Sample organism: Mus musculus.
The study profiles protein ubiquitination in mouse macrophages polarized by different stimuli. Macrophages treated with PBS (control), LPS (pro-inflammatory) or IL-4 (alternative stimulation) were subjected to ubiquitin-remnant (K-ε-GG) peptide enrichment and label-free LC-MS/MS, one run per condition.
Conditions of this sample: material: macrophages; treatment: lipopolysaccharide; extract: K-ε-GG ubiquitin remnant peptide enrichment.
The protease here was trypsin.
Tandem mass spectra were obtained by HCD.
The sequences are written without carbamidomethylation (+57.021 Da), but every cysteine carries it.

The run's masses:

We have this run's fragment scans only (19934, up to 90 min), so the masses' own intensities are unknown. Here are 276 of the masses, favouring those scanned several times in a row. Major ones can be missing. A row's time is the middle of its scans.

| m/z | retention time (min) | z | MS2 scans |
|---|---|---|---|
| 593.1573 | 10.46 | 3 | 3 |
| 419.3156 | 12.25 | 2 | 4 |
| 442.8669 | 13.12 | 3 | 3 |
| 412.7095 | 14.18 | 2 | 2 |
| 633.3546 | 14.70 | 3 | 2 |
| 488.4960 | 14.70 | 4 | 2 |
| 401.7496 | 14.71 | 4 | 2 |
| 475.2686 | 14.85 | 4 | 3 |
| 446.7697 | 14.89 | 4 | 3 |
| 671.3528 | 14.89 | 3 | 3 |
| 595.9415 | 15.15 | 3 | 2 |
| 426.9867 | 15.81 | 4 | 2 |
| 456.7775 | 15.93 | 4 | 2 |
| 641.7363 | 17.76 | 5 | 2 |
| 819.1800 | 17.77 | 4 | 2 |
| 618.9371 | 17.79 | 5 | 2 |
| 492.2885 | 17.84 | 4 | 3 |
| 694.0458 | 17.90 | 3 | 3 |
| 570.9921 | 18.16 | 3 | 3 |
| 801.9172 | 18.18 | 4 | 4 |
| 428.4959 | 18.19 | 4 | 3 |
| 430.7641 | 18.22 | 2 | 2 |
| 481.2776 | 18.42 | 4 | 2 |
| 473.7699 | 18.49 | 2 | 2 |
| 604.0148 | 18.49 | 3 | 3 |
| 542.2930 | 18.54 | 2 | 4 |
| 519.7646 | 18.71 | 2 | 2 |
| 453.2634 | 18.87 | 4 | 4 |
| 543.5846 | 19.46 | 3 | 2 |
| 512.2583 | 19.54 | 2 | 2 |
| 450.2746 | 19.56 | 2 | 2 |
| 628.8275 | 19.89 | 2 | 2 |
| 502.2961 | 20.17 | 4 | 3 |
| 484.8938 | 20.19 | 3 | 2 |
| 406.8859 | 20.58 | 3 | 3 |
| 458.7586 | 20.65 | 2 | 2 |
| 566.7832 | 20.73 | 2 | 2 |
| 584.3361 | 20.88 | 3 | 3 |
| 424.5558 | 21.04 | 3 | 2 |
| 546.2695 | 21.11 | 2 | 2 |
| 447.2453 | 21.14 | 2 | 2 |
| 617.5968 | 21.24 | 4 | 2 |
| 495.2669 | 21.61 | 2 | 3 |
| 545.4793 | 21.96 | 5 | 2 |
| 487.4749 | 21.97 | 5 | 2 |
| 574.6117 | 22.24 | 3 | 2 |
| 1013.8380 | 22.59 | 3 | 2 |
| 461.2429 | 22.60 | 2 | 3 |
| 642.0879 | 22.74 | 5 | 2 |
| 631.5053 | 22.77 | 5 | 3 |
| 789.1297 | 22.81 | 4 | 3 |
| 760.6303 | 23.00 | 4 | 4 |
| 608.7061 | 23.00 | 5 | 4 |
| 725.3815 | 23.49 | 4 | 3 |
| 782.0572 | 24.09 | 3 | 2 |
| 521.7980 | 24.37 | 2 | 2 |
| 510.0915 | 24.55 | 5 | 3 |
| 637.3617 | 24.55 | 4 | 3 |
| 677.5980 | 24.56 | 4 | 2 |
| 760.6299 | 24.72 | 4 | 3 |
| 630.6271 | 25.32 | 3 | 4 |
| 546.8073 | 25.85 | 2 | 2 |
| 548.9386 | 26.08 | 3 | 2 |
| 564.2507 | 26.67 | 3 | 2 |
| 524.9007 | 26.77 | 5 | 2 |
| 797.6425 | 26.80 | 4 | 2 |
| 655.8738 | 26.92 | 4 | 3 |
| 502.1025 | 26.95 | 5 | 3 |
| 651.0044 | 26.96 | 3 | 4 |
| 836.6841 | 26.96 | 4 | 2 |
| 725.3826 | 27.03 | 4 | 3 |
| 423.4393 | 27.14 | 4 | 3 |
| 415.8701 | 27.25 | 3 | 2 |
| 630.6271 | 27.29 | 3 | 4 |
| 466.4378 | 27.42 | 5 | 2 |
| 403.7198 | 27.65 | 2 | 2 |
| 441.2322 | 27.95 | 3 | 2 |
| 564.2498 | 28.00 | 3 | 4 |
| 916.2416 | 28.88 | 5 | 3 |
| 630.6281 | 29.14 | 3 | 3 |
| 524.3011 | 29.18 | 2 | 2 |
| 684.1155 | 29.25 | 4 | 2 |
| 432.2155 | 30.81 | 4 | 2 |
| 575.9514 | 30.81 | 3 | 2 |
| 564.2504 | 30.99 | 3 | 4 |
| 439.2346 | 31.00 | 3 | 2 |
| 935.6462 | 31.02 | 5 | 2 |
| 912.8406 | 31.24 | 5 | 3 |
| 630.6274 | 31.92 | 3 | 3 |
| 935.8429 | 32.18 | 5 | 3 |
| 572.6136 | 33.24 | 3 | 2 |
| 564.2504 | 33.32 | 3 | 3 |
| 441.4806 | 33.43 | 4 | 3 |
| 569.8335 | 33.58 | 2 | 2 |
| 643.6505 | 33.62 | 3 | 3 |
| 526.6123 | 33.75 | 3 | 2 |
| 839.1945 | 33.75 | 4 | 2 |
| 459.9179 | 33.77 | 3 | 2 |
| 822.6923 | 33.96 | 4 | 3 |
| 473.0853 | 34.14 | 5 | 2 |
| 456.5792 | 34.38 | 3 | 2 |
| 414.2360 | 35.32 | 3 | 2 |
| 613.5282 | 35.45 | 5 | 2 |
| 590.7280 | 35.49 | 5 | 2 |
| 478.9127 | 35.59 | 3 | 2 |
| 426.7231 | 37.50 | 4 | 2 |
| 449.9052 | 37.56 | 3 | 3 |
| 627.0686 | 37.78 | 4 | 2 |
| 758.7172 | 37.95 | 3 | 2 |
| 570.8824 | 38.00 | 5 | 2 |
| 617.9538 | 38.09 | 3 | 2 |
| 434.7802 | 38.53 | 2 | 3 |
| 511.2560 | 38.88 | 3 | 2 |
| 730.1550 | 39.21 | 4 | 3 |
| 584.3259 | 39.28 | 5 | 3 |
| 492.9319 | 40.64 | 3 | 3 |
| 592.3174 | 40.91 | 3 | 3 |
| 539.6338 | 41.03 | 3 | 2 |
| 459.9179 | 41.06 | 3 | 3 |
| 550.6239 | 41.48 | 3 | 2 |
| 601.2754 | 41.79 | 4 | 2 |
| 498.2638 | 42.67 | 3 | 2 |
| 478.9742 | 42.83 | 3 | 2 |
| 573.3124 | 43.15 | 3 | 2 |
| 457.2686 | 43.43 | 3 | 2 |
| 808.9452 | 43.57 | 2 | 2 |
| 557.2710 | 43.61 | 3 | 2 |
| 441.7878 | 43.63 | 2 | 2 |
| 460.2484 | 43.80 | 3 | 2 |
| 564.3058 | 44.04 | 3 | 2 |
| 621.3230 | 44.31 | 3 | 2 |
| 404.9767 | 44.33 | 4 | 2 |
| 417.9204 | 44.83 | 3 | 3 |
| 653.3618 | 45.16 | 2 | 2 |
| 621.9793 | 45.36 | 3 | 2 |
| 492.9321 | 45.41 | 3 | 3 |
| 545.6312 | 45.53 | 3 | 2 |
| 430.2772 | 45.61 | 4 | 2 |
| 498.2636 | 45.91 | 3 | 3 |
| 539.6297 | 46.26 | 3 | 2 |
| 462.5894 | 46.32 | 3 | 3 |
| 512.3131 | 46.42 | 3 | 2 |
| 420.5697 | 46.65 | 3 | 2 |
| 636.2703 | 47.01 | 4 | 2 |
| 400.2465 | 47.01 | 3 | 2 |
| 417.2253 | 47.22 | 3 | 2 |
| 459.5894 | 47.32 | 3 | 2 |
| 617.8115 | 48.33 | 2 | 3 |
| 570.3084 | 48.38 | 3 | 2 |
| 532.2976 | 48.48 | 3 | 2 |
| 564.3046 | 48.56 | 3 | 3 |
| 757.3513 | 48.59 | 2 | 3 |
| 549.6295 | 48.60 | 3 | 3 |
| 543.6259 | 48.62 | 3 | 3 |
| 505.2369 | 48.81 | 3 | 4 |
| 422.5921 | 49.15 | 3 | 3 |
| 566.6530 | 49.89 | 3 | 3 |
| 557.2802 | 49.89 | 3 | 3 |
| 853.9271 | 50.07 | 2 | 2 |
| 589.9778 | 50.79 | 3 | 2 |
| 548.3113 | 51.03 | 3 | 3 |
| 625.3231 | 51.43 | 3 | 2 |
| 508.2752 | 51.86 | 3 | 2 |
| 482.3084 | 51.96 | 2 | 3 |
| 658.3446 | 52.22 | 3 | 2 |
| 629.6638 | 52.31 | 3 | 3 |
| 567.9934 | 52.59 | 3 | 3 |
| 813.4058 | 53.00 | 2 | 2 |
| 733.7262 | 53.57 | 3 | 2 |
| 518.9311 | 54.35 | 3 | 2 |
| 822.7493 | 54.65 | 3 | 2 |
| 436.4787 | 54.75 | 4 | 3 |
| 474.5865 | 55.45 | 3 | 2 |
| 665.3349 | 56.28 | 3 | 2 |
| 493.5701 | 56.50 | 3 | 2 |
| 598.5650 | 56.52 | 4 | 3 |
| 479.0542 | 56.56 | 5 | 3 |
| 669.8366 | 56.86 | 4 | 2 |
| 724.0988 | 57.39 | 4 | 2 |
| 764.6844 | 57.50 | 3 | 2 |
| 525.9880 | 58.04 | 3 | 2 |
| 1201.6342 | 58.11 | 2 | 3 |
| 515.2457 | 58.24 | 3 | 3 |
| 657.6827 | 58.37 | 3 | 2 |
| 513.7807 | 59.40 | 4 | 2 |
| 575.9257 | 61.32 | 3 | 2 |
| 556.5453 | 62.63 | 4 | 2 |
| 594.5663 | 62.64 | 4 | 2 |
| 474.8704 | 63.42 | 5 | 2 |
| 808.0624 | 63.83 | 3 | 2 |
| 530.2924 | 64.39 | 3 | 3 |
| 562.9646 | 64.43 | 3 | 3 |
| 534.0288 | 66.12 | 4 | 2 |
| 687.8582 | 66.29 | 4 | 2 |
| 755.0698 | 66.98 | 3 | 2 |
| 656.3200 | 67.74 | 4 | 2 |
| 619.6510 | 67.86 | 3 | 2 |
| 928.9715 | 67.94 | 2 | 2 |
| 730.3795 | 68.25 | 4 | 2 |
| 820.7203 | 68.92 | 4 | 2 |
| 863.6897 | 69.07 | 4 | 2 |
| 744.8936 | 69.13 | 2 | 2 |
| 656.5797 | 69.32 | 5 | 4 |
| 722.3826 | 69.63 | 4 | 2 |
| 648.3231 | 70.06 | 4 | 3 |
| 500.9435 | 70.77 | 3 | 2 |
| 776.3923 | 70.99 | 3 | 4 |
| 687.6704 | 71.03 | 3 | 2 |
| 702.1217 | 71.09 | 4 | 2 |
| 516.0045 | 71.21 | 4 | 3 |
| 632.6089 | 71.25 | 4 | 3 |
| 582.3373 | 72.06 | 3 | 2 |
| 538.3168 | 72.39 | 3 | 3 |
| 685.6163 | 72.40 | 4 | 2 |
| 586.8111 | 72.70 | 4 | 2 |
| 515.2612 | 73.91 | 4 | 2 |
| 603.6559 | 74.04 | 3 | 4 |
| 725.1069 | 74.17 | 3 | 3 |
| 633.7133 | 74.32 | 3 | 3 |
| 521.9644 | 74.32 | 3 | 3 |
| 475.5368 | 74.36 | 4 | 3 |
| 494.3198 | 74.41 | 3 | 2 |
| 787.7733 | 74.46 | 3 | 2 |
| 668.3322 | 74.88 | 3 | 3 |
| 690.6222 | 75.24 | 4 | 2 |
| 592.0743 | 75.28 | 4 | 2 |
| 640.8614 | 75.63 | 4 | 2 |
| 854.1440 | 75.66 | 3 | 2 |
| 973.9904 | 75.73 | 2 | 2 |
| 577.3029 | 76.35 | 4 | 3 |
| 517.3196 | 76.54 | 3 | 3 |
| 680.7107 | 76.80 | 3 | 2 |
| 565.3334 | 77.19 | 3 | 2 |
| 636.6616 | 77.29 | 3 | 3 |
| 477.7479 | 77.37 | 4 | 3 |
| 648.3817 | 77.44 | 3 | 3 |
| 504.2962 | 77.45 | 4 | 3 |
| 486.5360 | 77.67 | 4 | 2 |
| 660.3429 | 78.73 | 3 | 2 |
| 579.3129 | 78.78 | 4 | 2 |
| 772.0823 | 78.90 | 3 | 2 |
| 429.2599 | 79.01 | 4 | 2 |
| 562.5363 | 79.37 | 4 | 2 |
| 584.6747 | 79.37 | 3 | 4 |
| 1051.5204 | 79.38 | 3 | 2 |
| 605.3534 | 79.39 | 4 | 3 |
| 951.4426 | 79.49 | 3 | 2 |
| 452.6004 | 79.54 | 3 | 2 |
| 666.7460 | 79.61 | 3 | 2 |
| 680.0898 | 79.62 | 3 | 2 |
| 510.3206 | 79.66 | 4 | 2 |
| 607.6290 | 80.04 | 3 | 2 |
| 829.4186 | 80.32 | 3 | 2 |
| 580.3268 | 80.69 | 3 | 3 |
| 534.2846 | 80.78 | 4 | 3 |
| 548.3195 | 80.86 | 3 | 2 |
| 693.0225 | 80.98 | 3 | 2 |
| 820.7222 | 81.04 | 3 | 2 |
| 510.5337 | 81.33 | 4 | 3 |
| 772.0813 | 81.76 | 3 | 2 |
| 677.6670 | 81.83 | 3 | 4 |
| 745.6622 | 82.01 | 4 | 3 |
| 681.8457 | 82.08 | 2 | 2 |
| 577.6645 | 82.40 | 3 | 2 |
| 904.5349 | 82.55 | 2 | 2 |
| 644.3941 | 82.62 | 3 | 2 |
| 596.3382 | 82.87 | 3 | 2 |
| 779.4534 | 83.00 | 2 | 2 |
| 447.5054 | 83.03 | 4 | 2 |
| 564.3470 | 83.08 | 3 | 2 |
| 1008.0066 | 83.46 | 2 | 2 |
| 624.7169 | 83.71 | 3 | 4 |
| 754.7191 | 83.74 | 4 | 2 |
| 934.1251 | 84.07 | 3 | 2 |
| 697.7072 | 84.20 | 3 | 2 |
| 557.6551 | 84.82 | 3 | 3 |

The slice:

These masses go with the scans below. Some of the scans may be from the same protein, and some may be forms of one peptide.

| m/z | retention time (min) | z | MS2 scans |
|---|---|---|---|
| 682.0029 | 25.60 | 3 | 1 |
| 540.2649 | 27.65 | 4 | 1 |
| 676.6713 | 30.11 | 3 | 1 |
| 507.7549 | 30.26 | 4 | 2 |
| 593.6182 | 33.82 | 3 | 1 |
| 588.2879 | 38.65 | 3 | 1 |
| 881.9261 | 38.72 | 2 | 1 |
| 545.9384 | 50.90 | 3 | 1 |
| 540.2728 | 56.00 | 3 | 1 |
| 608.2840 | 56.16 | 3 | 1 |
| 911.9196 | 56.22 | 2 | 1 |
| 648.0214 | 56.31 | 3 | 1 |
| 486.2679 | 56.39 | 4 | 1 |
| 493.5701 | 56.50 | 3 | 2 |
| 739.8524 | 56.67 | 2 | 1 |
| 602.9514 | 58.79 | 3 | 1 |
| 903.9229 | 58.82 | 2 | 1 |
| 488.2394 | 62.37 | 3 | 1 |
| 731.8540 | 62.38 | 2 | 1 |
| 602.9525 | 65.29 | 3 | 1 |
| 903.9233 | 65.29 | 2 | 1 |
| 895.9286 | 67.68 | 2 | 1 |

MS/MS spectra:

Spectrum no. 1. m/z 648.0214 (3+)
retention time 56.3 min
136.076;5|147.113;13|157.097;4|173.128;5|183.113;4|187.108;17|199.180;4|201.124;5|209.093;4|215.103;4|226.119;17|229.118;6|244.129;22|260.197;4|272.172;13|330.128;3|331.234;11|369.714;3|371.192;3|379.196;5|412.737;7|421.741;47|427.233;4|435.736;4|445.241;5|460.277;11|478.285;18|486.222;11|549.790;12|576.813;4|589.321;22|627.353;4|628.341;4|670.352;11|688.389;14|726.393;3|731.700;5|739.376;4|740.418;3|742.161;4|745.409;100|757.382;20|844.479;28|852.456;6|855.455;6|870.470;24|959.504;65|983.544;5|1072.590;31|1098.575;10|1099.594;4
Identified fragments: y1 (147.113), y2 (260.197), y3 (331.234), y4 (460.277), y5 (589.321), y6 (688.389), y7 (745.409), y8 (844.479), y9 (959.504), y10 (1072.590), b2 (244.129), b5 (670.352), b6 (757.382), b6(2+) (379.196), b7 (870.470), b7(2+) (435.736), b8 (983.544), b9 (1098.575), b9(2+) (549.790), y12-NH3(2+) (628.341), b2-H2O (226.119), b6-H2O (739.376), b7-H2O (852.456), int(VG) (157.097), int(SI-CO) (173.128), int(SI-H2O) (183.113), int(DV-CO) (187.108), int(SI) (201.124), int(DV) (215.103), int(LD) (229.118), int(EEA) (330.128), int(DVGV) (371.192), int(PSK(gg)) (427.233)
Proposed peptide: KDPSK(gg)SILDVGVEEAIK - 0.99
Source protein: S-adenosylmethionine-dependent nucleotide dehydratase RSAD2 (Rsad2, Q8CBB9)

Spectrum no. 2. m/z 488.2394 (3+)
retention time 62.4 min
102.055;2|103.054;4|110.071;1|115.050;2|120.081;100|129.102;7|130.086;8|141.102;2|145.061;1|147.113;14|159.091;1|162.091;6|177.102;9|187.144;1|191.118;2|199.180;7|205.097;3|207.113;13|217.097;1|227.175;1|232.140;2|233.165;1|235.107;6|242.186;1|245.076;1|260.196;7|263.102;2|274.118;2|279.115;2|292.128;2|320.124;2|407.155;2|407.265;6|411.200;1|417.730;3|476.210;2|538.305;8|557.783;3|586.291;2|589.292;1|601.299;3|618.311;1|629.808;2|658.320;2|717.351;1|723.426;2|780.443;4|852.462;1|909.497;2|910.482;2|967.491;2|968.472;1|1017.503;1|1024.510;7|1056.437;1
Identified fragments: y1 (147.113), y2 (260.196), y3 (407.265), y4 (538.305), y5 (780.443), y7 (1024.510), y8(2+) (586.291), y10(2+) (658.320), b2 (235.107), b3 (292.128), b8 (1056.437), y1-H2O (129.102), y1-NH3 (130.086), y2-H2O (242.186), b2-H2O (217.097), b3-H2O (274.118), a2 (207.113), int(SG) (145.061), int(GF-CO) (177.102), int(GF) (205.097), int(DE) (245.076), int(FD) (263.102), int(MF) (279.115), int(GFD) (320.124), int(SGFD) (407.155), imm. E (102.055), imm. F (120.081)
Proposed peptide: FSGFDEK(gg)MFLK - 0.99
Source protein: S-adenosylmethionine-dependent nucleotide dehydratase RSAD2 (Rsad2, Q8CBB9)

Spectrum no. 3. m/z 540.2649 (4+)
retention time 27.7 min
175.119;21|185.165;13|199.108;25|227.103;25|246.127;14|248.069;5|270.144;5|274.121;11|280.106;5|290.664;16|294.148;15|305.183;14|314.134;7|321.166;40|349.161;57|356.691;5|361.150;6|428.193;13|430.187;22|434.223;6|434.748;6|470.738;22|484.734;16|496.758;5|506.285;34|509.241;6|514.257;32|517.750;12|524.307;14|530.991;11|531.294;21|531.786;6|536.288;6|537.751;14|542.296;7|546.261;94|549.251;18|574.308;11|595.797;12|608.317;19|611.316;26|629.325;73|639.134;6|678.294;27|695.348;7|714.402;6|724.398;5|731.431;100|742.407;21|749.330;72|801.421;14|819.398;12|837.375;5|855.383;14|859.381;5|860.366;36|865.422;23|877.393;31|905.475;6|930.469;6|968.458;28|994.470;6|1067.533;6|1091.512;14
Identified fragments: y2 (294.148), y3 (536.288), y6 (865.422), y7 (994.470), y8 (1091.512), y8(2+) (546.261), y9(2+) (595.797), b3 (509.241), b4 (608.317), b5 (695.348), b6 (855.383), b6(2+) (428.193), b7 (968.458), b7(2+) (484.734), b8 (1067.533), y6-CH4SO (801.421), y7-CH4SO (930.469), y8-NH3(2+) (537.751), b6-H2O (837.375), int(PES) (314.134)
Proposed peptide: HK(gg)EVSCLVPESNQK(gg)M(ox)K - 0.90
Source protein: S-adenosylmethionine-dependent nucleotide dehydratase RSAD2 (Rsad2, Q8CBB9)

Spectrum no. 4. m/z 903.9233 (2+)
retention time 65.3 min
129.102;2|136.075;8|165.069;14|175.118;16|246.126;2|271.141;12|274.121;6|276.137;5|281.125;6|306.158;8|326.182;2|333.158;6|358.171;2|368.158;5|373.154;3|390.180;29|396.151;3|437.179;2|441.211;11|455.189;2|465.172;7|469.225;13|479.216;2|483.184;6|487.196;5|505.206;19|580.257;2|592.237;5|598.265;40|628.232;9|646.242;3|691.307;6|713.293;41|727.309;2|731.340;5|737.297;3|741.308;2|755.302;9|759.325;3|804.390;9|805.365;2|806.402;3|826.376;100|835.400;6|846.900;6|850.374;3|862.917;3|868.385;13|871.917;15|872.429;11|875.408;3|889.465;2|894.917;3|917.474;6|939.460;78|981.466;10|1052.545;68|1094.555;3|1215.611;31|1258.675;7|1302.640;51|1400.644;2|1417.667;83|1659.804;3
Identified fragments: y1 (175.118), y2 (306.158), y3 (469.225), y4 (598.265), y5 (713.293), y6 (826.376), y7 (939.460), y8 (1052.545), y9 (1215.611), y10 (1302.640), y11 (1417.667), y12 (1659.804), b2 (390.180), b3 (505.206), b4 (592.237), b5 (755.302), b6 (868.385), b7 (981.466), b8 (1094.555), y4-H2O (580.257), y11-NH3 (1400.644), b2-CH4SO (326.182), b2-NH3 (373.154), b3-CH4SO (441.211), b3-H2O (487.196), b5-CH4SO (691.307), b5-H2O (737.297), b6-CH4SO (804.390), b6-H2O (850.374), b7-CH4SO (917.474), a5 (727.309), p-H2O(2+) (894.917), int(K(gg)D) (358.171), int(DSYL) (479.216), imm. Y (136.075)
Proposed peptide: M(ox)K(gg)DSYLILDEYMR - 0.99
Source protein: S-adenosylmethionine-dependent nucleotide dehydratase RSAD2 (Rsad2, Q8CBB9)

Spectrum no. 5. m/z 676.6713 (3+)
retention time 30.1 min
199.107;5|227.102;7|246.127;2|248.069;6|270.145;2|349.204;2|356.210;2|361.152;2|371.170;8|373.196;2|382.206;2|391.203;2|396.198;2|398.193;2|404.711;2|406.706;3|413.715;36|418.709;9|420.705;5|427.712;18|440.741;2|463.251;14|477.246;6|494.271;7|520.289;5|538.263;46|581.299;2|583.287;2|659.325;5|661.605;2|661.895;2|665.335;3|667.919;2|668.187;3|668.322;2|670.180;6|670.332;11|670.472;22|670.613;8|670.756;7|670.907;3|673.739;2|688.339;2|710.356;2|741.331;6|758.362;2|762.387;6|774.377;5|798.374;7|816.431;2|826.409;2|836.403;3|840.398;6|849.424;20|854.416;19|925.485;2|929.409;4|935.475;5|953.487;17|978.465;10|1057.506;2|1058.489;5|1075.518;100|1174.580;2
Identified fragments: y3 (520.289), y5 (762.387), y6 (849.424), y7 (978.465), y8 (1075.518), y8(2+) (538.263), y9 (1174.580), b4 (494.271), b5 (581.299), b6 (741.331), b6(2+) (371.170), b7 (854.416), b7(2+) (427.712), b8 (953.487), b8(2+) (477.246), y8-H2O (1057.506), y8-NH3 (1058.489), b7-H2O (836.403), b7-H2O(2+) (418.709), b8-H2O (935.475), a8 (925.485), int(PE-CO) (199.107), int(PE) (227.102), int(SC) (248.069), int(SCL) (361.152), int(PESNQK(gg)) (798.374)
Proposed peptide: HKEVSCLVPESNQK(gg)MK - 0.98
Source protein: S-adenosylmethionine-dependent nucleotide dehydratase RSAD2 (Rsad2, Q8CBB9)

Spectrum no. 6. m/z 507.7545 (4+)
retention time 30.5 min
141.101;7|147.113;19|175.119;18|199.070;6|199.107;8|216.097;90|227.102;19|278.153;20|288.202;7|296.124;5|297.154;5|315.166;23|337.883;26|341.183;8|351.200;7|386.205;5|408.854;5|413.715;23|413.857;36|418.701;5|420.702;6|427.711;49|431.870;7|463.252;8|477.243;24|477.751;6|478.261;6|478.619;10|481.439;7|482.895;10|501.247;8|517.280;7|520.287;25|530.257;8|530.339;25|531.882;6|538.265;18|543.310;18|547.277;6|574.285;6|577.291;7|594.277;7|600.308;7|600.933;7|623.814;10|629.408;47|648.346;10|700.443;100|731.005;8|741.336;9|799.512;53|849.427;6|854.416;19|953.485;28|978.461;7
Same neutral mass as scan 5, at another charge and at about the same time. The peaks in common include scan 5's b7, b7(2+), b8, b8(2+), y3, y6, y7 and y8(2+).
Identified fragments: y1 (147.113), y2 (278.153), y3 (520.287), y4 (648.346), y6 (849.427), y7 (978.461), y8(2+) (538.265), b6 (741.336), b7 (854.416), b7(2+) (427.711), b8 (953.485), b8(2+) (477.243), b7-H2O(2+) (418.701)
Proposed peptide: HKEVSCLVPESNQK(gg)MK - 0.99
Source protein: S-adenosylmethionine-dependent nucleotide dehydratase RSAD2 (Rsad2, Q8CBB9)

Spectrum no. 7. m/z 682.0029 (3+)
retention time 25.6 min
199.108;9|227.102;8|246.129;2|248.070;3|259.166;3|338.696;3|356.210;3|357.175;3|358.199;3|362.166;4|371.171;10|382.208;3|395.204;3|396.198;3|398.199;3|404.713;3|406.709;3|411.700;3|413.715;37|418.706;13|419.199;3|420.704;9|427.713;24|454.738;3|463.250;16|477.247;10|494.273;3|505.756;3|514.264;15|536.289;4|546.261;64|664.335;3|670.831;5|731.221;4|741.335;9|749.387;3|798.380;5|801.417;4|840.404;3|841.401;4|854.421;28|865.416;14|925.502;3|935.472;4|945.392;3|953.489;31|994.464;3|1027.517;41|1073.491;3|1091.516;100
Against scan 3, the neutral mass is about 114.04 Da lighter. Recurring here: that scan's y3, y6, y7, y8 and y8(2+). Shifted by that mass, divided by the ion's charge: scan 3's b3 to 395.204, b4 to 494.273, b6 to 741.335, b6(2+) to 371.171, b7 to 854.421.
Identified fragments: y3 (536.289), y6 (865.416), y7 (994.464), y8 (1091.516), y8(2+) (546.261), b3 (395.204), b4 (494.273), b6 (741.335), b6(2+) (371.171), b7 (854.421), b7(2+) (427.713), b8 (953.489), b8(2+) (477.247), y6-CH4SO (801.417), y8-CH4SO (1027.517), y8-CH4SO(2+) (514.264), b6-H2O(2+) (362.166), b7-H2O(2+) (418.706), b7-NH3(2+) (419.199), b8-H2O (935.472), int(PE-CO) (199.108), int(PE) (227.102), int(SC) (248.070)
Proposed peptide: HKEVSCLVPESNQK(gg)M(ox)K - 0.99
Source protein: S-adenosylmethionine-dependent nucleotide dehydratase RSAD2 (Rsad2, Q8CBB9)

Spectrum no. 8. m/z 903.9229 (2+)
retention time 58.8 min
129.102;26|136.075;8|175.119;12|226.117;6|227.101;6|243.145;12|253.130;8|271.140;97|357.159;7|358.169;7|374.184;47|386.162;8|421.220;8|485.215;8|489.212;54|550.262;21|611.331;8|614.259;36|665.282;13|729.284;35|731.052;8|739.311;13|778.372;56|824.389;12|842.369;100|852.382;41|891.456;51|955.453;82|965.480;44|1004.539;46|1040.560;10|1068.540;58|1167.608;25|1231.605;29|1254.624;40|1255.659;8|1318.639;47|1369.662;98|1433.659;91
Identified fragments: y1 (175.119), y3 (485.215), y4 (614.259), y5 (729.284), y6 (842.369), y7 (955.453), y8 (1068.540), y9 (1231.605), y10 (1318.639), y11 (1433.659), b2 (374.184), b3 (489.212), b5 (739.311), b6 (852.382), b7 (965.480), y3-CH4SO (421.220), y4-CH4SO (550.262), y6-CH4SO (778.372), y7-CH4SO (891.456), y8-CH4SO (1004.539), y9-CH4SO (1167.608), y11-CH4SO (1369.662), b2-NH3 (357.159), int(K(gg)D) (358.169), imm. Y (136.075)
Proposed peptide: MK(gg)DSYLILDEYM(ox)R - 0.99
Source protein: S-adenosylmethionine-dependent nucleotide dehydratase RSAD2 (Rsad2, Q8CBB9)

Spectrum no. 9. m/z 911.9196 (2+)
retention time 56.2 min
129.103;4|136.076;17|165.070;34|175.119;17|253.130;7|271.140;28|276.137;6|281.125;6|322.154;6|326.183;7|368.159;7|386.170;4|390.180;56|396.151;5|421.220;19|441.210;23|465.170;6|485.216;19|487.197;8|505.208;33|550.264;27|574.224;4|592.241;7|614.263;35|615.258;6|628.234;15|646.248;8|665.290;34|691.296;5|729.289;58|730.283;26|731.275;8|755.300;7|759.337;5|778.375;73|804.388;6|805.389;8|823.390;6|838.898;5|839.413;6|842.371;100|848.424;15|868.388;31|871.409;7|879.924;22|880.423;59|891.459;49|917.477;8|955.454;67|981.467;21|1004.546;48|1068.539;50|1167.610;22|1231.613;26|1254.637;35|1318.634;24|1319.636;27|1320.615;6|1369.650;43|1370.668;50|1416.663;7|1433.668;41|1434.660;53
Relative to scan 4, this peptide measures about 15.99 Da heavier. Shared peaks include that scan's b2, b3, b4, b5, b6, b7 and y1. Moved by the same mass: scan 4's y2 to 322.154, y3 to 485.216, y4 to 614.263, y5 to 729.289, y6 to 842.371.
Identified fragments: y1 (175.119), y2 (322.154), y3 (485.216), y4 (614.263), y5 (729.289), y6 (842.371), y7 (955.454), y8 (1068.539), y9 (1231.613), y10 (1318.634), y11 (1433.668), b2 (390.180), b3 (505.208), b4 (592.241), b5 (755.300), b6 (868.388), b7 (981.467), y3-CH4SO (421.220), y4-CH4SO (550.264), y5-CH4SO (665.290), y6-CH4SO (778.375), y7-CH4SO (891.459), y8-CH4SO (1004.546), y9-CH4SO (1167.610), y10-CH4SO (1254.637), b2-CH4SO (326.183), b3-CH4SO (441.210), b3-H2O (487.197), b4-H2O (574.224), b6-CH4SO (804.388), b7-CH4SO (917.477), b10-H2O (1320.615), p-CH4SO(2+) (879.924), imm. Y (136.076), y10 isotope (1319.636), y11 isotope (1434.660)
Proposed peptide: M(ox)K(gg)DSYLILDEYM(ox)R - 0.99
Source protein: S-adenosylmethionine-dependent nucleotide dehydratase RSAD2 (Rsad2, Q8CBB9)

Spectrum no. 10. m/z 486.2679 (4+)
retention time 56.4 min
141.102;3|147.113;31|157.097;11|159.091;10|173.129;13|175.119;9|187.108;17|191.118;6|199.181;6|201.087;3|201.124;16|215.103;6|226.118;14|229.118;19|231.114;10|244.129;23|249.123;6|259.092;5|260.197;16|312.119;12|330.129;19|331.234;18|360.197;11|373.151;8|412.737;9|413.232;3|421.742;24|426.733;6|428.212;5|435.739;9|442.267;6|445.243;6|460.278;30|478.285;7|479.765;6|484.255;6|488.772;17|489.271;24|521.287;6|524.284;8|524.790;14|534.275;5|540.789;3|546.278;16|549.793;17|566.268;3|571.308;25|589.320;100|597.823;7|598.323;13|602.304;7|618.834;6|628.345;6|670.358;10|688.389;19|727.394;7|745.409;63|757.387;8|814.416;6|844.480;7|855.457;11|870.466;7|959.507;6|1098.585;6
Same neutral mass as scan 1, at another charge and at about the same time. Shared peaks include that scan's y2, y3, y4, y5, y6, y7, y8 and y9.
Identified fragments: y1 (147.113), y2 (260.197), y3 (331.234), y4 (460.278), y5 (589.320), y6 (688.389), y7 (745.409), y8 (844.480), y9 (959.507), b2 (244.129), b4 (428.212), b5 (670.358), b6 (757.387), b7 (870.466), b7(2+) (435.739), b9 (1098.585), b9(2+) (549.793), y4-H2O (442.267), y5-H2O (571.308), y7-H2O (727.394), y12-NH3(2+) (628.345), b2-H2O (226.118), b7-H2O(2+) (426.733), b9-H2O(2+) (540.789), b11-H2O(2+) (618.834), int(VG) (157.097), int(SI-CO) (173.129), int(DV-CO) (187.108), int(EA) (201.087), int(SI) (201.124), int(DV) (215.103), int(LD) (229.118), int(EE) (259.092), int(EEA-H2O) (312.119), int(EEA) (330.129)
Proposed peptide: KDPSK(gg)SILDVGVEEAIK - 0.99
Source protein: S-adenosylmethionine-dependent nucleotide dehydratase RSAD2 (Rsad2, Q8CBB9)

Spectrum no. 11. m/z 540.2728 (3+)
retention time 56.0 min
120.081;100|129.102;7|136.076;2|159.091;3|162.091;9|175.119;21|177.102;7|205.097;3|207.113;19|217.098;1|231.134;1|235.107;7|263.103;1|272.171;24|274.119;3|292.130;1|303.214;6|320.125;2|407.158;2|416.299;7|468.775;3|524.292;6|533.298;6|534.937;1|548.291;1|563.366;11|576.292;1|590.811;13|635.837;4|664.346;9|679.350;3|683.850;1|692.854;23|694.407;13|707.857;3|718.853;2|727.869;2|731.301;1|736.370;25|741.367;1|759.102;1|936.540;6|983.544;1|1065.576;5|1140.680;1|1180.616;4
Relative to scan 2, the neutral mass is about 156.10 Da heavier. Shared peaks include that scan's b2 and b3. Moved by the same mass: that scan's y1 to 303.214 (y2 here), y2 to 416.299 (y3 here), y3 to 563.366 (y4 here), y4 to 694.407 (y5 here), y5 to 936.540 (y6 here).
Identified fragments: y1 (175.119), y2 (303.214), y3 (416.299), y4 (563.366), y5 (694.407), y6 (936.540), y6(2+) (468.775), y7 (1065.576), y7(2+) (533.298), y8 (1180.616), y8(2+) (590.811), y9(2+) (664.346), y10(2+) (692.854), y11(2+) (736.370), b2 (235.107), b3 (292.130), y7-H2O(2+) (524.292), y10-H2O(2+) (683.850), b2-H2O (217.098), b3-H2O (274.119), a2 (207.113), int(GF-CO) (177.102), int(GF) (205.097), int(FD) (263.103), int(GFD) (320.125), int(SGFD) (407.158), imm. F (120.081)
Proposed peptide: FSGFDEK(gg)MFLKR - 0.99
Source protein: S-adenosylmethionine-dependent nucleotide dehydratase RSAD2 (Rsad2, Q8CBB9)

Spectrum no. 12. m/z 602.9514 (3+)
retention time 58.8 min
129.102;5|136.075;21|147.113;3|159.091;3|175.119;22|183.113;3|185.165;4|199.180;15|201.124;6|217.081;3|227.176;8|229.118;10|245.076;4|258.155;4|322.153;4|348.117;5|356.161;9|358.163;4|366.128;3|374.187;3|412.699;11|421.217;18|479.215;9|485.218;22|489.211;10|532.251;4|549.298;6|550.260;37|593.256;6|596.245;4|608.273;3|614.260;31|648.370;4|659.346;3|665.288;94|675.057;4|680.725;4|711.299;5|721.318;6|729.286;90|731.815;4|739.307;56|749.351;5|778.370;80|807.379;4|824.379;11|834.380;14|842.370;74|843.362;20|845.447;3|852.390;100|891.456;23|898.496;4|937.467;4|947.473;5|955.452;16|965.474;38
Same neutral mass as scan 8, at another charge and at about the same time. Shared peaks include scan 8's b6, b7, y1, y3, y4, y5, y6 and y7.
Identified fragments: y1 (175.119), y2 (322.153), y3 (485.218), y4 (614.260), y5 (729.286), y6 (842.370), y7 (955.452), b2 (374.187), b3 (489.211), b5 (739.307), b6 (852.390), b7 (965.474), y2-CH4SO (258.155), y3-CH4SO (421.217), y4-CH4SO (550.260), y4-H2O (596.245), y5-CH4SO (665.288), y6-CH4SO (778.370), y7-CH4SO (891.456), b6-H2O (834.380), b7-H2O (947.473), int(LI-CO) (199.180), int(LD-CO) (201.124), int(DE-CO) (217.081), int(LI) (227.176), int(LD) (229.118), int(DE) (245.076), int(DSY-H2O) (348.117), int(LDE) (358.163), int(DSY) (366.128), int(DSYL) (479.215), imm. Y (136.075)
Proposed peptide: MK(gg)DSYLILDEYM(ox)R - 0.99
Source protein: S-adenosylmethionine-dependent nucleotide dehydratase RSAD2 (Rsad2, Q8CBB9)

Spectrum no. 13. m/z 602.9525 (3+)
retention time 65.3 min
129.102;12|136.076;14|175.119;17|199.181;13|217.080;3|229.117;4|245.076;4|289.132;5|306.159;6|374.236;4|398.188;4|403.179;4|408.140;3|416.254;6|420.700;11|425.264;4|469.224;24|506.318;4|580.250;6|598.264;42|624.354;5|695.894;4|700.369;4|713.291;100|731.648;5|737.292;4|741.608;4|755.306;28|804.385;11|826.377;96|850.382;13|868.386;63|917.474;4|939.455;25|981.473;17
The same neutral mass as scan 4, in a different charge state and at about the same time. Shared peaks include that scan's b7, y1, y2, y3, y4, y5, y6 and y7.
Identified fragments: y1 (175.119), y2 (306.159), y3 (469.224), y4 (598.264), y5 (713.291), y6 (826.377), y7 (939.455), b5 (755.306), b6 (868.386), b7 (981.473), y2-NH3 (289.132), y4-H2O (580.250), b5-H2O (737.292), b6-CH4SO (804.385), b6-H2O (850.382), b7-CH4SO (917.474), int(DE-CO) (217.080), int(LD) (229.117), int(DE) (245.076), int(DEY) (408.140), imm. Y (136.076)
Proposed peptide: M(ox)K(gg)DSYLILDEYMR - 0.99
Source protein: S-adenosylmethionine-dependent nucleotide dehydratase RSAD2 (Rsad2, Q8CBB9)

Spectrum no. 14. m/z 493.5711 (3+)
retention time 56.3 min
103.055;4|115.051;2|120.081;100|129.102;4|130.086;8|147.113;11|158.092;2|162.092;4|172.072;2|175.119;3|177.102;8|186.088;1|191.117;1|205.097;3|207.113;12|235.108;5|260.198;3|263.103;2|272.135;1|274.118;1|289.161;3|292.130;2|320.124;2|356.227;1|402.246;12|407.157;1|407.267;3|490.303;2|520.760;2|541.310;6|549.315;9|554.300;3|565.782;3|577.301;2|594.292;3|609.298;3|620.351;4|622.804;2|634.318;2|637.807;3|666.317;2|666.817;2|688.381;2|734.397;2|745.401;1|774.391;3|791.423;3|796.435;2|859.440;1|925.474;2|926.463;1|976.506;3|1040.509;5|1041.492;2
Compared with scan 2, the neutral mass is about 16.00 Da heavier. Recurring here: that scan's b2, b3, y1, y2 and y3. Shifted by that mass, divided by the ion's charge: that scan's y4 to 554.300, y5 to 796.435, y7 to 1040.509, y8(2+) to 594.292, y10(2+) to 666.317.
Identified fragments: y1 (147.113), y2 (260.198), y3 (407.267), y4 (554.300), y5 (796.435), y6 (925.474), y7 (1040.509), y7(2+) (520.760), y8(2+) (594.292), y9(2+) (622.804), y10(2+) (666.317), b2 (235.108), b3 (292.130), y1-H2O (129.102), y1-NH3 (130.086), y4-CH4SO (490.303), y7-CH4SO (976.506), y10-CH4SO(2+) (634.318), b3-H2O (274.118), a2 (207.113), int(GF-CO) (177.102), int(GF) (205.097), int(FD) (263.103), int(GFD) (320.124), int(SGFD) (407.157), imm. F (120.081), y10(2+) isotope (666.817)
Proposed peptide: FSGFDEK(gg)M(ox)FLK - 0.99
Source protein: S-adenosylmethionine-dependent nucleotide dehydratase RSAD2 (Rsad2, Q8CBB9)

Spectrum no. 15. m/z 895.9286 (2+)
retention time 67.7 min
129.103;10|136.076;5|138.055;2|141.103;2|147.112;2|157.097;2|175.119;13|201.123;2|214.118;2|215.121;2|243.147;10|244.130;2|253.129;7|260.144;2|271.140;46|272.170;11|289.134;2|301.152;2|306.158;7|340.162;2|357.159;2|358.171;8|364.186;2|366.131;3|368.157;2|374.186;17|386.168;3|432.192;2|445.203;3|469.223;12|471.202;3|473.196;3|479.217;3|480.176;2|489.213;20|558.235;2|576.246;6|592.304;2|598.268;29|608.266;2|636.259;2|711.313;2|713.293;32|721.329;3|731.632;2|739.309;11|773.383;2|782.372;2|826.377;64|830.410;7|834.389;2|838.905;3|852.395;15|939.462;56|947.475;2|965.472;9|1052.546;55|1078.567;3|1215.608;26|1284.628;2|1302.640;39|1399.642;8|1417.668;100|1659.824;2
Compared with scan 8, the neutral mass is about 15.99 Da lighter. The peaks in common include that scan's b2, b3, b5, b6, b7 and y1. Shifted by that mass: scan 8's y3 to 469.223, y4 to 598.268, y5 to 713.293, y6 to 826.377, y7 to 939.462.
Identified fragments: y1 (175.119), y2 (306.158), y3 (469.223), y4 (598.268), y5 (713.293), y6 (826.377), y7 (939.462), y8 (1052.546), y9 (1215.608), y10 (1302.640), y11 (1417.668), y12(2+) (830.410), b2 (374.186), b3 (489.213), b4 (576.246), b5 (739.309), b6 (852.395), b7 (965.472), b8 (1078.567), y2-NH3 (289.134), y10-H2O (1284.628), b2-NH3 (357.159), b3-H2O (471.202), b4-H2O (558.235), b6-H2O (834.389), b7-H2O (947.475), a5 (711.313), int(K(gg)D) (358.171), int(SYL) (364.186), int(DSY) (366.131), int(K(gg)DS) (445.203), int(DSYL) (479.217), int(K(gg)DSY) (608.266), imm. Y (136.076)
Proposed peptide: MK(gg)DSYLILDEYMR - 0.99
Source protein: S-adenosylmethionine-dependent nucleotide dehydratase RSAD2 (Rsad2, Q8CBB9)

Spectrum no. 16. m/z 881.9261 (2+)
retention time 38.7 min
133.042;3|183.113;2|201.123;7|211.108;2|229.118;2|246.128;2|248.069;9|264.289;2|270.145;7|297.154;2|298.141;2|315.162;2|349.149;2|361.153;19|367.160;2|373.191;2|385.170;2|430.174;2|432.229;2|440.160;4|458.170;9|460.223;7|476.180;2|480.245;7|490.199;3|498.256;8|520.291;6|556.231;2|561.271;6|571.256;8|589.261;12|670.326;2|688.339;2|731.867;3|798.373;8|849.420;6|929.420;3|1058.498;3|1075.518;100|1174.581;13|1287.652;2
Compared with scan 6, the neutral mass is about 265.15 Da lighter. Recurring here: that scan's y3 and y6. Moved by the same mass: that scan's b6 to 476.180 (b4 here), b7 to 589.261 (b5 here), b8 to 688.339 (b6 here).
Identified fragments: y3 (520.291), y6 (849.420), y8 (1075.518), y9 (1174.581), y10 (1287.652), b2 (229.118), b4 (476.180), b5 (589.261), b6 (688.339), y8-NH3 (1058.498), b2-H2O (211.108), b3-H2O (298.141), b4-H2O (458.170), b5-H2O (571.256), b6-H2O (670.326), a2 (201.123), a5 (561.271), int(SC) (248.069), int(SCL) (361.153), int(CLV) (373.191), int(VSCL) (460.223), int(PESNQ) (556.231), int(PESNQK(gg)) (798.373), imm. C(cam) (133.042)
Proposed peptide: EVSCLVPESNQK(gg)MK - 0.85
Source protein: S-adenosylmethionine-dependent nucleotide dehydratase RSAD2 (Rsad2, Q8CBB9)

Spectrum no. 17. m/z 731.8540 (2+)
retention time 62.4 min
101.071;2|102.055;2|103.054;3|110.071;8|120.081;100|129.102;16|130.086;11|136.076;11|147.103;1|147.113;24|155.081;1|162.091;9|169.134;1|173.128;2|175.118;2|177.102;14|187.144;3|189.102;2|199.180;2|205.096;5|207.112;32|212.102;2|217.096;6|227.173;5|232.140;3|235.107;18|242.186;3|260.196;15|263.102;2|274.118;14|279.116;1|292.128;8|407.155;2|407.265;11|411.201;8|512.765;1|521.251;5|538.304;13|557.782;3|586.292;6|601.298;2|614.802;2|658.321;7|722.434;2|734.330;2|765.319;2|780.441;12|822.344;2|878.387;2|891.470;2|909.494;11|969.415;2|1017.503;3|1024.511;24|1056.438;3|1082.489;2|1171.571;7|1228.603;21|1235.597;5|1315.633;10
Same neutral mass as scan 2, at another charge and at about the same time. The peaks in common include that scan's y1, y2, y3, y4, y5, y7, y8(2+) and y10(2+).
Identified fragments: y1 (147.113), y2 (260.196), y3 (407.265), y4 (538.304), y5 (780.441), y6 (909.494), y7 (1024.511), y7(2+) (512.765), y8 (1171.571), y8(2+) (586.292), y9 (1228.603), y9(2+) (614.802), y10 (1315.633), y10(2+) (658.321), b2 (235.107), b3 (292.128), b8 (1056.438), y1-H2O (129.102), y1-NH3 (130.086), y2-H2O (242.186), y6-H2O (891.470), b2-H2O (217.096), b3-H2O (274.118), a2 (207.112), int(GF-CO) (177.102), int(GF) (205.096), int(FD) (263.102), int(MF) (279.116), int(SGFD) (407.155), int(K(gg)MF) (521.251), imm. E (102.055), imm. F (120.081)
Proposed peptide: FSGFDEK(gg)MFLK - 0.99
Source protein: S-adenosylmethionine-dependent nucleotide dehydratase RSAD2 (Rsad2, Q8CBB9)

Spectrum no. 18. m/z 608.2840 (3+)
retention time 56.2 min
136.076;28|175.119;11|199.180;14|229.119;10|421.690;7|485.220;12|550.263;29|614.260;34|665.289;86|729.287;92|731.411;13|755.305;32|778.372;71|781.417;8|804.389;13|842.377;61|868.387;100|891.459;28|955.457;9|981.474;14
Same neutral mass as scan 9, in a different charge state and at about the same time. The peaks in common include scan 9's b6, b7, y1, y3, y4, y5, y6 and y7.
Identified fragments: y1 (175.119), y3 (485.220), y4 (614.260), y5 (729.287), y6 (842.377), y6(2+) (421.690), y7 (955.457), b5 (755.305), b6 (868.387), b7 (981.474), y4-CH4SO (550.263), y5-CH4SO (665.289), y6-CH4SO (778.372), y7-CH4SO (891.459), b6-CH4SO (804.389), int(LD) (229.119), imm. Y (136.076)
Proposed peptide: M(ox)K(gg)DSYLILDEYM(ox)R - 0.99
Source protein: S-adenosylmethionine-dependent nucleotide dehydratase RSAD2 (Rsad2, Q8CBB9)

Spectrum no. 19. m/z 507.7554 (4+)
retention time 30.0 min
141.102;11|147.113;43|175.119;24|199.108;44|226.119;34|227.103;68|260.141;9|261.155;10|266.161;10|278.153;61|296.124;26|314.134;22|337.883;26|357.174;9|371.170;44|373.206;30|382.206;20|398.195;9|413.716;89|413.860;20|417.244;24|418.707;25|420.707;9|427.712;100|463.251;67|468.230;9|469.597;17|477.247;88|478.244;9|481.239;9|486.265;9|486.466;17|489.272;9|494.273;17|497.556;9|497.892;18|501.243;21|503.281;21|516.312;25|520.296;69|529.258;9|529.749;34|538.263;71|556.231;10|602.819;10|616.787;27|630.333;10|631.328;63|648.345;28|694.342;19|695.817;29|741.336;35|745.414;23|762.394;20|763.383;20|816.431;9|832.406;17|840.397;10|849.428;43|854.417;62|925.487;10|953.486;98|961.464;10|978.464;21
Same neutral mass as scan 5, in a different charge state and at about the same time. The peaks in common include scan 5's b7(2+), b8, b8(2+), y3, y5, y6, y7 and y8(2+).
Identified fragments: y1 (147.113), y2 (278.153), y3 (520.296), y4 (648.345), y5 (762.394), y6 (849.428), y7 (978.464), y8(2+) (538.263), b2 (266.161), b4 (494.273), b6 (741.336), b6(2+) (371.170), b7 (854.417), b7(2+) (427.712), b8 (953.486), b8(2+) (477.247), y2-H2O (260.141), y4-NH3 (631.328), y6-NH3 (832.406), y8-H2O(2+) (529.258), y8-NH3(2+) (529.749), b7-H2O(2+) (418.707), a8 (925.487), int(PE-CO) (199.108), int(PE) (227.103), int(PES-H2O) (296.124), int(PES) (314.134)
Proposed peptide: HKEVSCLVPESNQK(gg)MK - 0.99
Source protein: S-adenosylmethionine-dependent nucleotide dehydratase RSAD2 (Rsad2, Q8CBB9)

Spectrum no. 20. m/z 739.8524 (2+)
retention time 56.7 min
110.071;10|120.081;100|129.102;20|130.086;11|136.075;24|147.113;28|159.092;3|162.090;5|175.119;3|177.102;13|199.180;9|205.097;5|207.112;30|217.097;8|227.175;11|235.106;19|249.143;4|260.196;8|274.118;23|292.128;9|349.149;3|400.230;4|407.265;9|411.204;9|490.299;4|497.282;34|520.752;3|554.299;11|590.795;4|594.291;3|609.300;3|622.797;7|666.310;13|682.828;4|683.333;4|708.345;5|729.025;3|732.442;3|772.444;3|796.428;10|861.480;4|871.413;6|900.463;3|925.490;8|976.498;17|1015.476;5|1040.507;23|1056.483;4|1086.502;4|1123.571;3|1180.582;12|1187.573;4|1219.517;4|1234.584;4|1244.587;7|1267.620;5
The same neutral mass as scan 14, at another charge and at about the same time. The peaks in common include scan 14's y4, y5, y6, y7, y7(2+), y8(2+), y9(2+) and y10(2+).
Identified fragments: y1 (147.113), y2 (260.196), y3 (407.265), y4 (554.299), y5 (796.428), y6 (925.490), y7 (1040.507), y7(2+) (520.752), y8 (1187.573), y8(2+) (594.291), y9 (1244.587), y9(2+) (622.797), y10(2+) (666.310), b2 (235.106), b3 (292.128), b9 (1219.517), y1-H2O (129.102), y1-NH3 (130.086), y4-CH4SO (490.299), y5-CH4SO (732.442), y6-CH4SO (861.480), y8-CH4SO (1123.571), y10-CH4SO (1267.620), b2-H2O (217.097), b3-H2O (274.118), a2 (207.112), int(GF-CO) (177.102), int(GF) (205.097), imm. F (120.081)
Proposed peptide: FSGFDEK(gg)M(ox)FLK - 0.99
Source protein: S-adenosylmethionine-dependent nucleotide dehydratase RSAD2 (Rsad2, Q8CBB9)

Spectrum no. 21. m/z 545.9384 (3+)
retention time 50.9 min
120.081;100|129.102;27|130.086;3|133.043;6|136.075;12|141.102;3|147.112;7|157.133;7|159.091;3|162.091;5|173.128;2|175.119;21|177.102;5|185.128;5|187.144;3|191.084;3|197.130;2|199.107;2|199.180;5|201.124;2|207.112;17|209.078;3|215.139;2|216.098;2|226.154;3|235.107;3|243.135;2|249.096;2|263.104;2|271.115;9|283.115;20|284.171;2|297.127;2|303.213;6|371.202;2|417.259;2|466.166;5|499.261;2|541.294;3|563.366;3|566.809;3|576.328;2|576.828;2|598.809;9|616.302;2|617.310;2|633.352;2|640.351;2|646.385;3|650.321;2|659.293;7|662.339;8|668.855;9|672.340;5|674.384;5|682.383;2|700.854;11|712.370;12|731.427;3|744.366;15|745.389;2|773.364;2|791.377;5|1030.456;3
Identified fragments: y1 (175.119), y2 (303.213), y4 (563.366), y7(2+) (541.294), y8(2+) (598.809), y9(2+) (672.340), y10(2+) (700.854), y11(2+) (744.366), b2 (235.107), y8-CH4SO(2+) (566.809), y10-CH4SO(2+) (668.855), y11-CH4SO(2+) (712.370), a2 (207.112), int(FD) (263.104), imm. F (120.081)
Proposed peptide: FSGFDEK(gg)M(ox)FLKR isolated at M+1 - 0.95
Source protein: S-adenosylmethionine-dependent nucleotide dehydratase RSAD2 (Rsad2, Q8CBB9)

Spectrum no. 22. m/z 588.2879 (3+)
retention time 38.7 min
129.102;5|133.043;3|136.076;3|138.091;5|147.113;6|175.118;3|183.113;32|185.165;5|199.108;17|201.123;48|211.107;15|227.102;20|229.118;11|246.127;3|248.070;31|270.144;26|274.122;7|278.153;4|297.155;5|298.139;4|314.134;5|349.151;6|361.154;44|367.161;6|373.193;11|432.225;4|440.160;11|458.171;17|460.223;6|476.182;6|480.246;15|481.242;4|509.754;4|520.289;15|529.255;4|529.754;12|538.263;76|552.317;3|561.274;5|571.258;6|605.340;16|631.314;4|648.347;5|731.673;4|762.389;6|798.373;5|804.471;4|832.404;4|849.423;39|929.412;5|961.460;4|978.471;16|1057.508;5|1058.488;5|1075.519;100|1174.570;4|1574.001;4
Same neutral mass as scan 16, in a different charge state and at about the same time. Recurring here: that scan's b2, b4, y3, y6 and y8.
Identified fragments: y1 (147.113), y2 (278.153), y3 (520.289), y4 (648.347), y5 (762.389), y6 (849.423), y7 (978.471), y8 (1075.519), y8(2+) (538.263), b2 (229.118), b4 (476.182), y1-H2O (129.102), y4-NH3 (631.314), y6-NH3 (832.404), y8-H2O (1057.508), y8-NH3 (1058.488), y8-H2O(2+) (529.255), y8-NH3(2+) (529.754), b2-H2O (211.107), b3-H2O (298.139), b4-H2O (458.171), b5-H2O (571.258), a2 (201.123), int(PE-CO) (199.108), int(PE) (227.102), int(CL-CO) (246.127), int(SC) (248.070), int(CL) (274.122), int(PES) (314.134), int(SCL) (361.154), int(CLV) (373.193), int(VSCL) (460.223), int(PESNQK(gg)) (798.373), imm. C(cam) (133.043)
Proposed peptide: EVSCLVPESNQK(gg)MK - 0.99
Source protein: S-adenosylmethionine-dependent nucleotide dehydratase RSAD2 (Rsad2, Q8CBB9)

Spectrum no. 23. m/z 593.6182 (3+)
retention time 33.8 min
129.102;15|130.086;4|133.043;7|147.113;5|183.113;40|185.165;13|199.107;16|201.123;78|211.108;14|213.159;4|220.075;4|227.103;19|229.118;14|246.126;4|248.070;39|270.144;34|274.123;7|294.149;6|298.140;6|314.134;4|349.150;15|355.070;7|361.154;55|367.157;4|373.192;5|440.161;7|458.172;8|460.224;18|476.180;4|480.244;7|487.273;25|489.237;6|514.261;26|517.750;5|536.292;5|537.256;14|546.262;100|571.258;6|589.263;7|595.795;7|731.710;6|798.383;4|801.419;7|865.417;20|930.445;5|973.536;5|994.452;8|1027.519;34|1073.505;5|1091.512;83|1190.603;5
Compared with scan 22, this peptide measures about 15.99 Da heavier. The peaks in common include that scan's b2, b4 and y1. Moved by the same mass: that scan's y2 to 294.149, y3 to 536.292, y6 to 865.417, y7 to 994.452, y8 to 1091.512.
Identified fragments: y1 (147.113), y2 (294.149), y3 (536.292), y6 (865.417), y7 (994.452), y8 (1091.512), y8(2+) (546.262), y9(2+) (595.795), b2 (229.118), b4 (476.180), b5 (589.263), y1-H2O (129.102), y1-NH3 (130.086), y6-CH4SO (801.419), y8-CH4SO (1027.519), y8-H2O (1073.505), y8-CH4SO(2+) (514.261), y8-H2O(2+) (537.256), b2-H2O (211.108), b3-H2O (298.140), b4-H2O (458.172), b5-H2O (571.258), a2 (201.123), int(LV-CO) (185.165), int(PE-CO) (199.107), int(LV) (213.159), int(SC-CO) (220.075), int(PE) (227.103), int(CL-CO) (246.126), int(SC) (248.070), int(CL) (274.123), int(PES) (314.134), int(SCL) (361.154), int(CLV) (373.192), int(VSCL) (460.224), imm. C(cam) (133.043)
Proposed peptide: EVSCLVPESNQK(gg)M(ox)K - 0.99
Source protein: S-adenosylmethionine-dependent nucleotide dehydratase RSAD2 (Rsad2, Q8CBB9)

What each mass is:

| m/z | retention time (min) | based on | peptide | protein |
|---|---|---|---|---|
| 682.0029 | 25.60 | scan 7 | HKEVSCLVPESNQK(gg)M(ox)K | Rsad2 |
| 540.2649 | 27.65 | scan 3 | HK(gg)EVSCLVPESNQK(gg)M(ox)K | Rsad2 |
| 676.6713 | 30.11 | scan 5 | HKEVSCLVPESNQK(gg)MK | Rsad2 |
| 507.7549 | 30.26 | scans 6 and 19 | HKEVSCLVPESNQK(gg)MK | Rsad2 |
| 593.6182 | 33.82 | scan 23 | EVSCLVPESNQK(gg)M(ox)K | Rsad2 |
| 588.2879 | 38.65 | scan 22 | EVSCLVPESNQK(gg)MK | Rsad2 |
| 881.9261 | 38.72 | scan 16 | EVSCLVPESNQK(gg)MK | Rsad2 |
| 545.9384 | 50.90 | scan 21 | FSGFDEK(gg)M(ox)FLKR isolated at M+1 | Rsad2 |
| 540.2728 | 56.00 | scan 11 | FSGFDEK(gg)MFLKR | Rsad2 |
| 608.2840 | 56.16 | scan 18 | M(ox)K(gg)DSYLILDEYM(ox)R | Rsad2 |
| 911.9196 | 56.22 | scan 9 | M(ox)K(gg)DSYLILDEYM(ox)R | Rsad2 |
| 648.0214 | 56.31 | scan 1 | KDPSK(gg)SILDVGVEEAIK | Rsad2 |
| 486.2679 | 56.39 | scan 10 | KDPSK(gg)SILDVGVEEAIK | Rsad2 |
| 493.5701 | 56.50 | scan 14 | FSGFDEK(gg)M(ox)FLK | Rsad2 |
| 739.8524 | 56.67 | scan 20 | FSGFDEK(gg)M(ox)FLK | Rsad2 |
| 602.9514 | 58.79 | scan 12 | MK(gg)DSYLILDEYM(ox)R | Rsad2 |
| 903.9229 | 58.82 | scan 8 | MK(gg)DSYLILDEYM(ox)R | Rsad2 |
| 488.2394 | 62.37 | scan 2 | FSGFDEK(gg)MFLK | Rsad2 |
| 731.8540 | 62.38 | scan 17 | FSGFDEK(gg)MFLK | Rsad2 |
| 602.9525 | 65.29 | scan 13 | M(ox)K(gg)DSYLILDEYMR | Rsad2 |
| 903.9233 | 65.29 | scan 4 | M(ox)K(gg)DSYLILDEYMR | Rsad2 |
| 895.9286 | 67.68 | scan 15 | MK(gg)DSYLILDEYMR | Rsad2 |

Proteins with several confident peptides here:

- Scans 1, 2, 3, 4, 5, 6, 7, 8, 9, 10, 11, 12, 13, 14, 15, 16, 17, 18, 19, 20, 21, 22 and 23: 6 peptides of S-adenosylmethionine-dependent nucleotide dehydratase RSAD2 (Rsad2, Q8CBB9). These scans cover residues 284-310 and 319-347 of its 362 residues.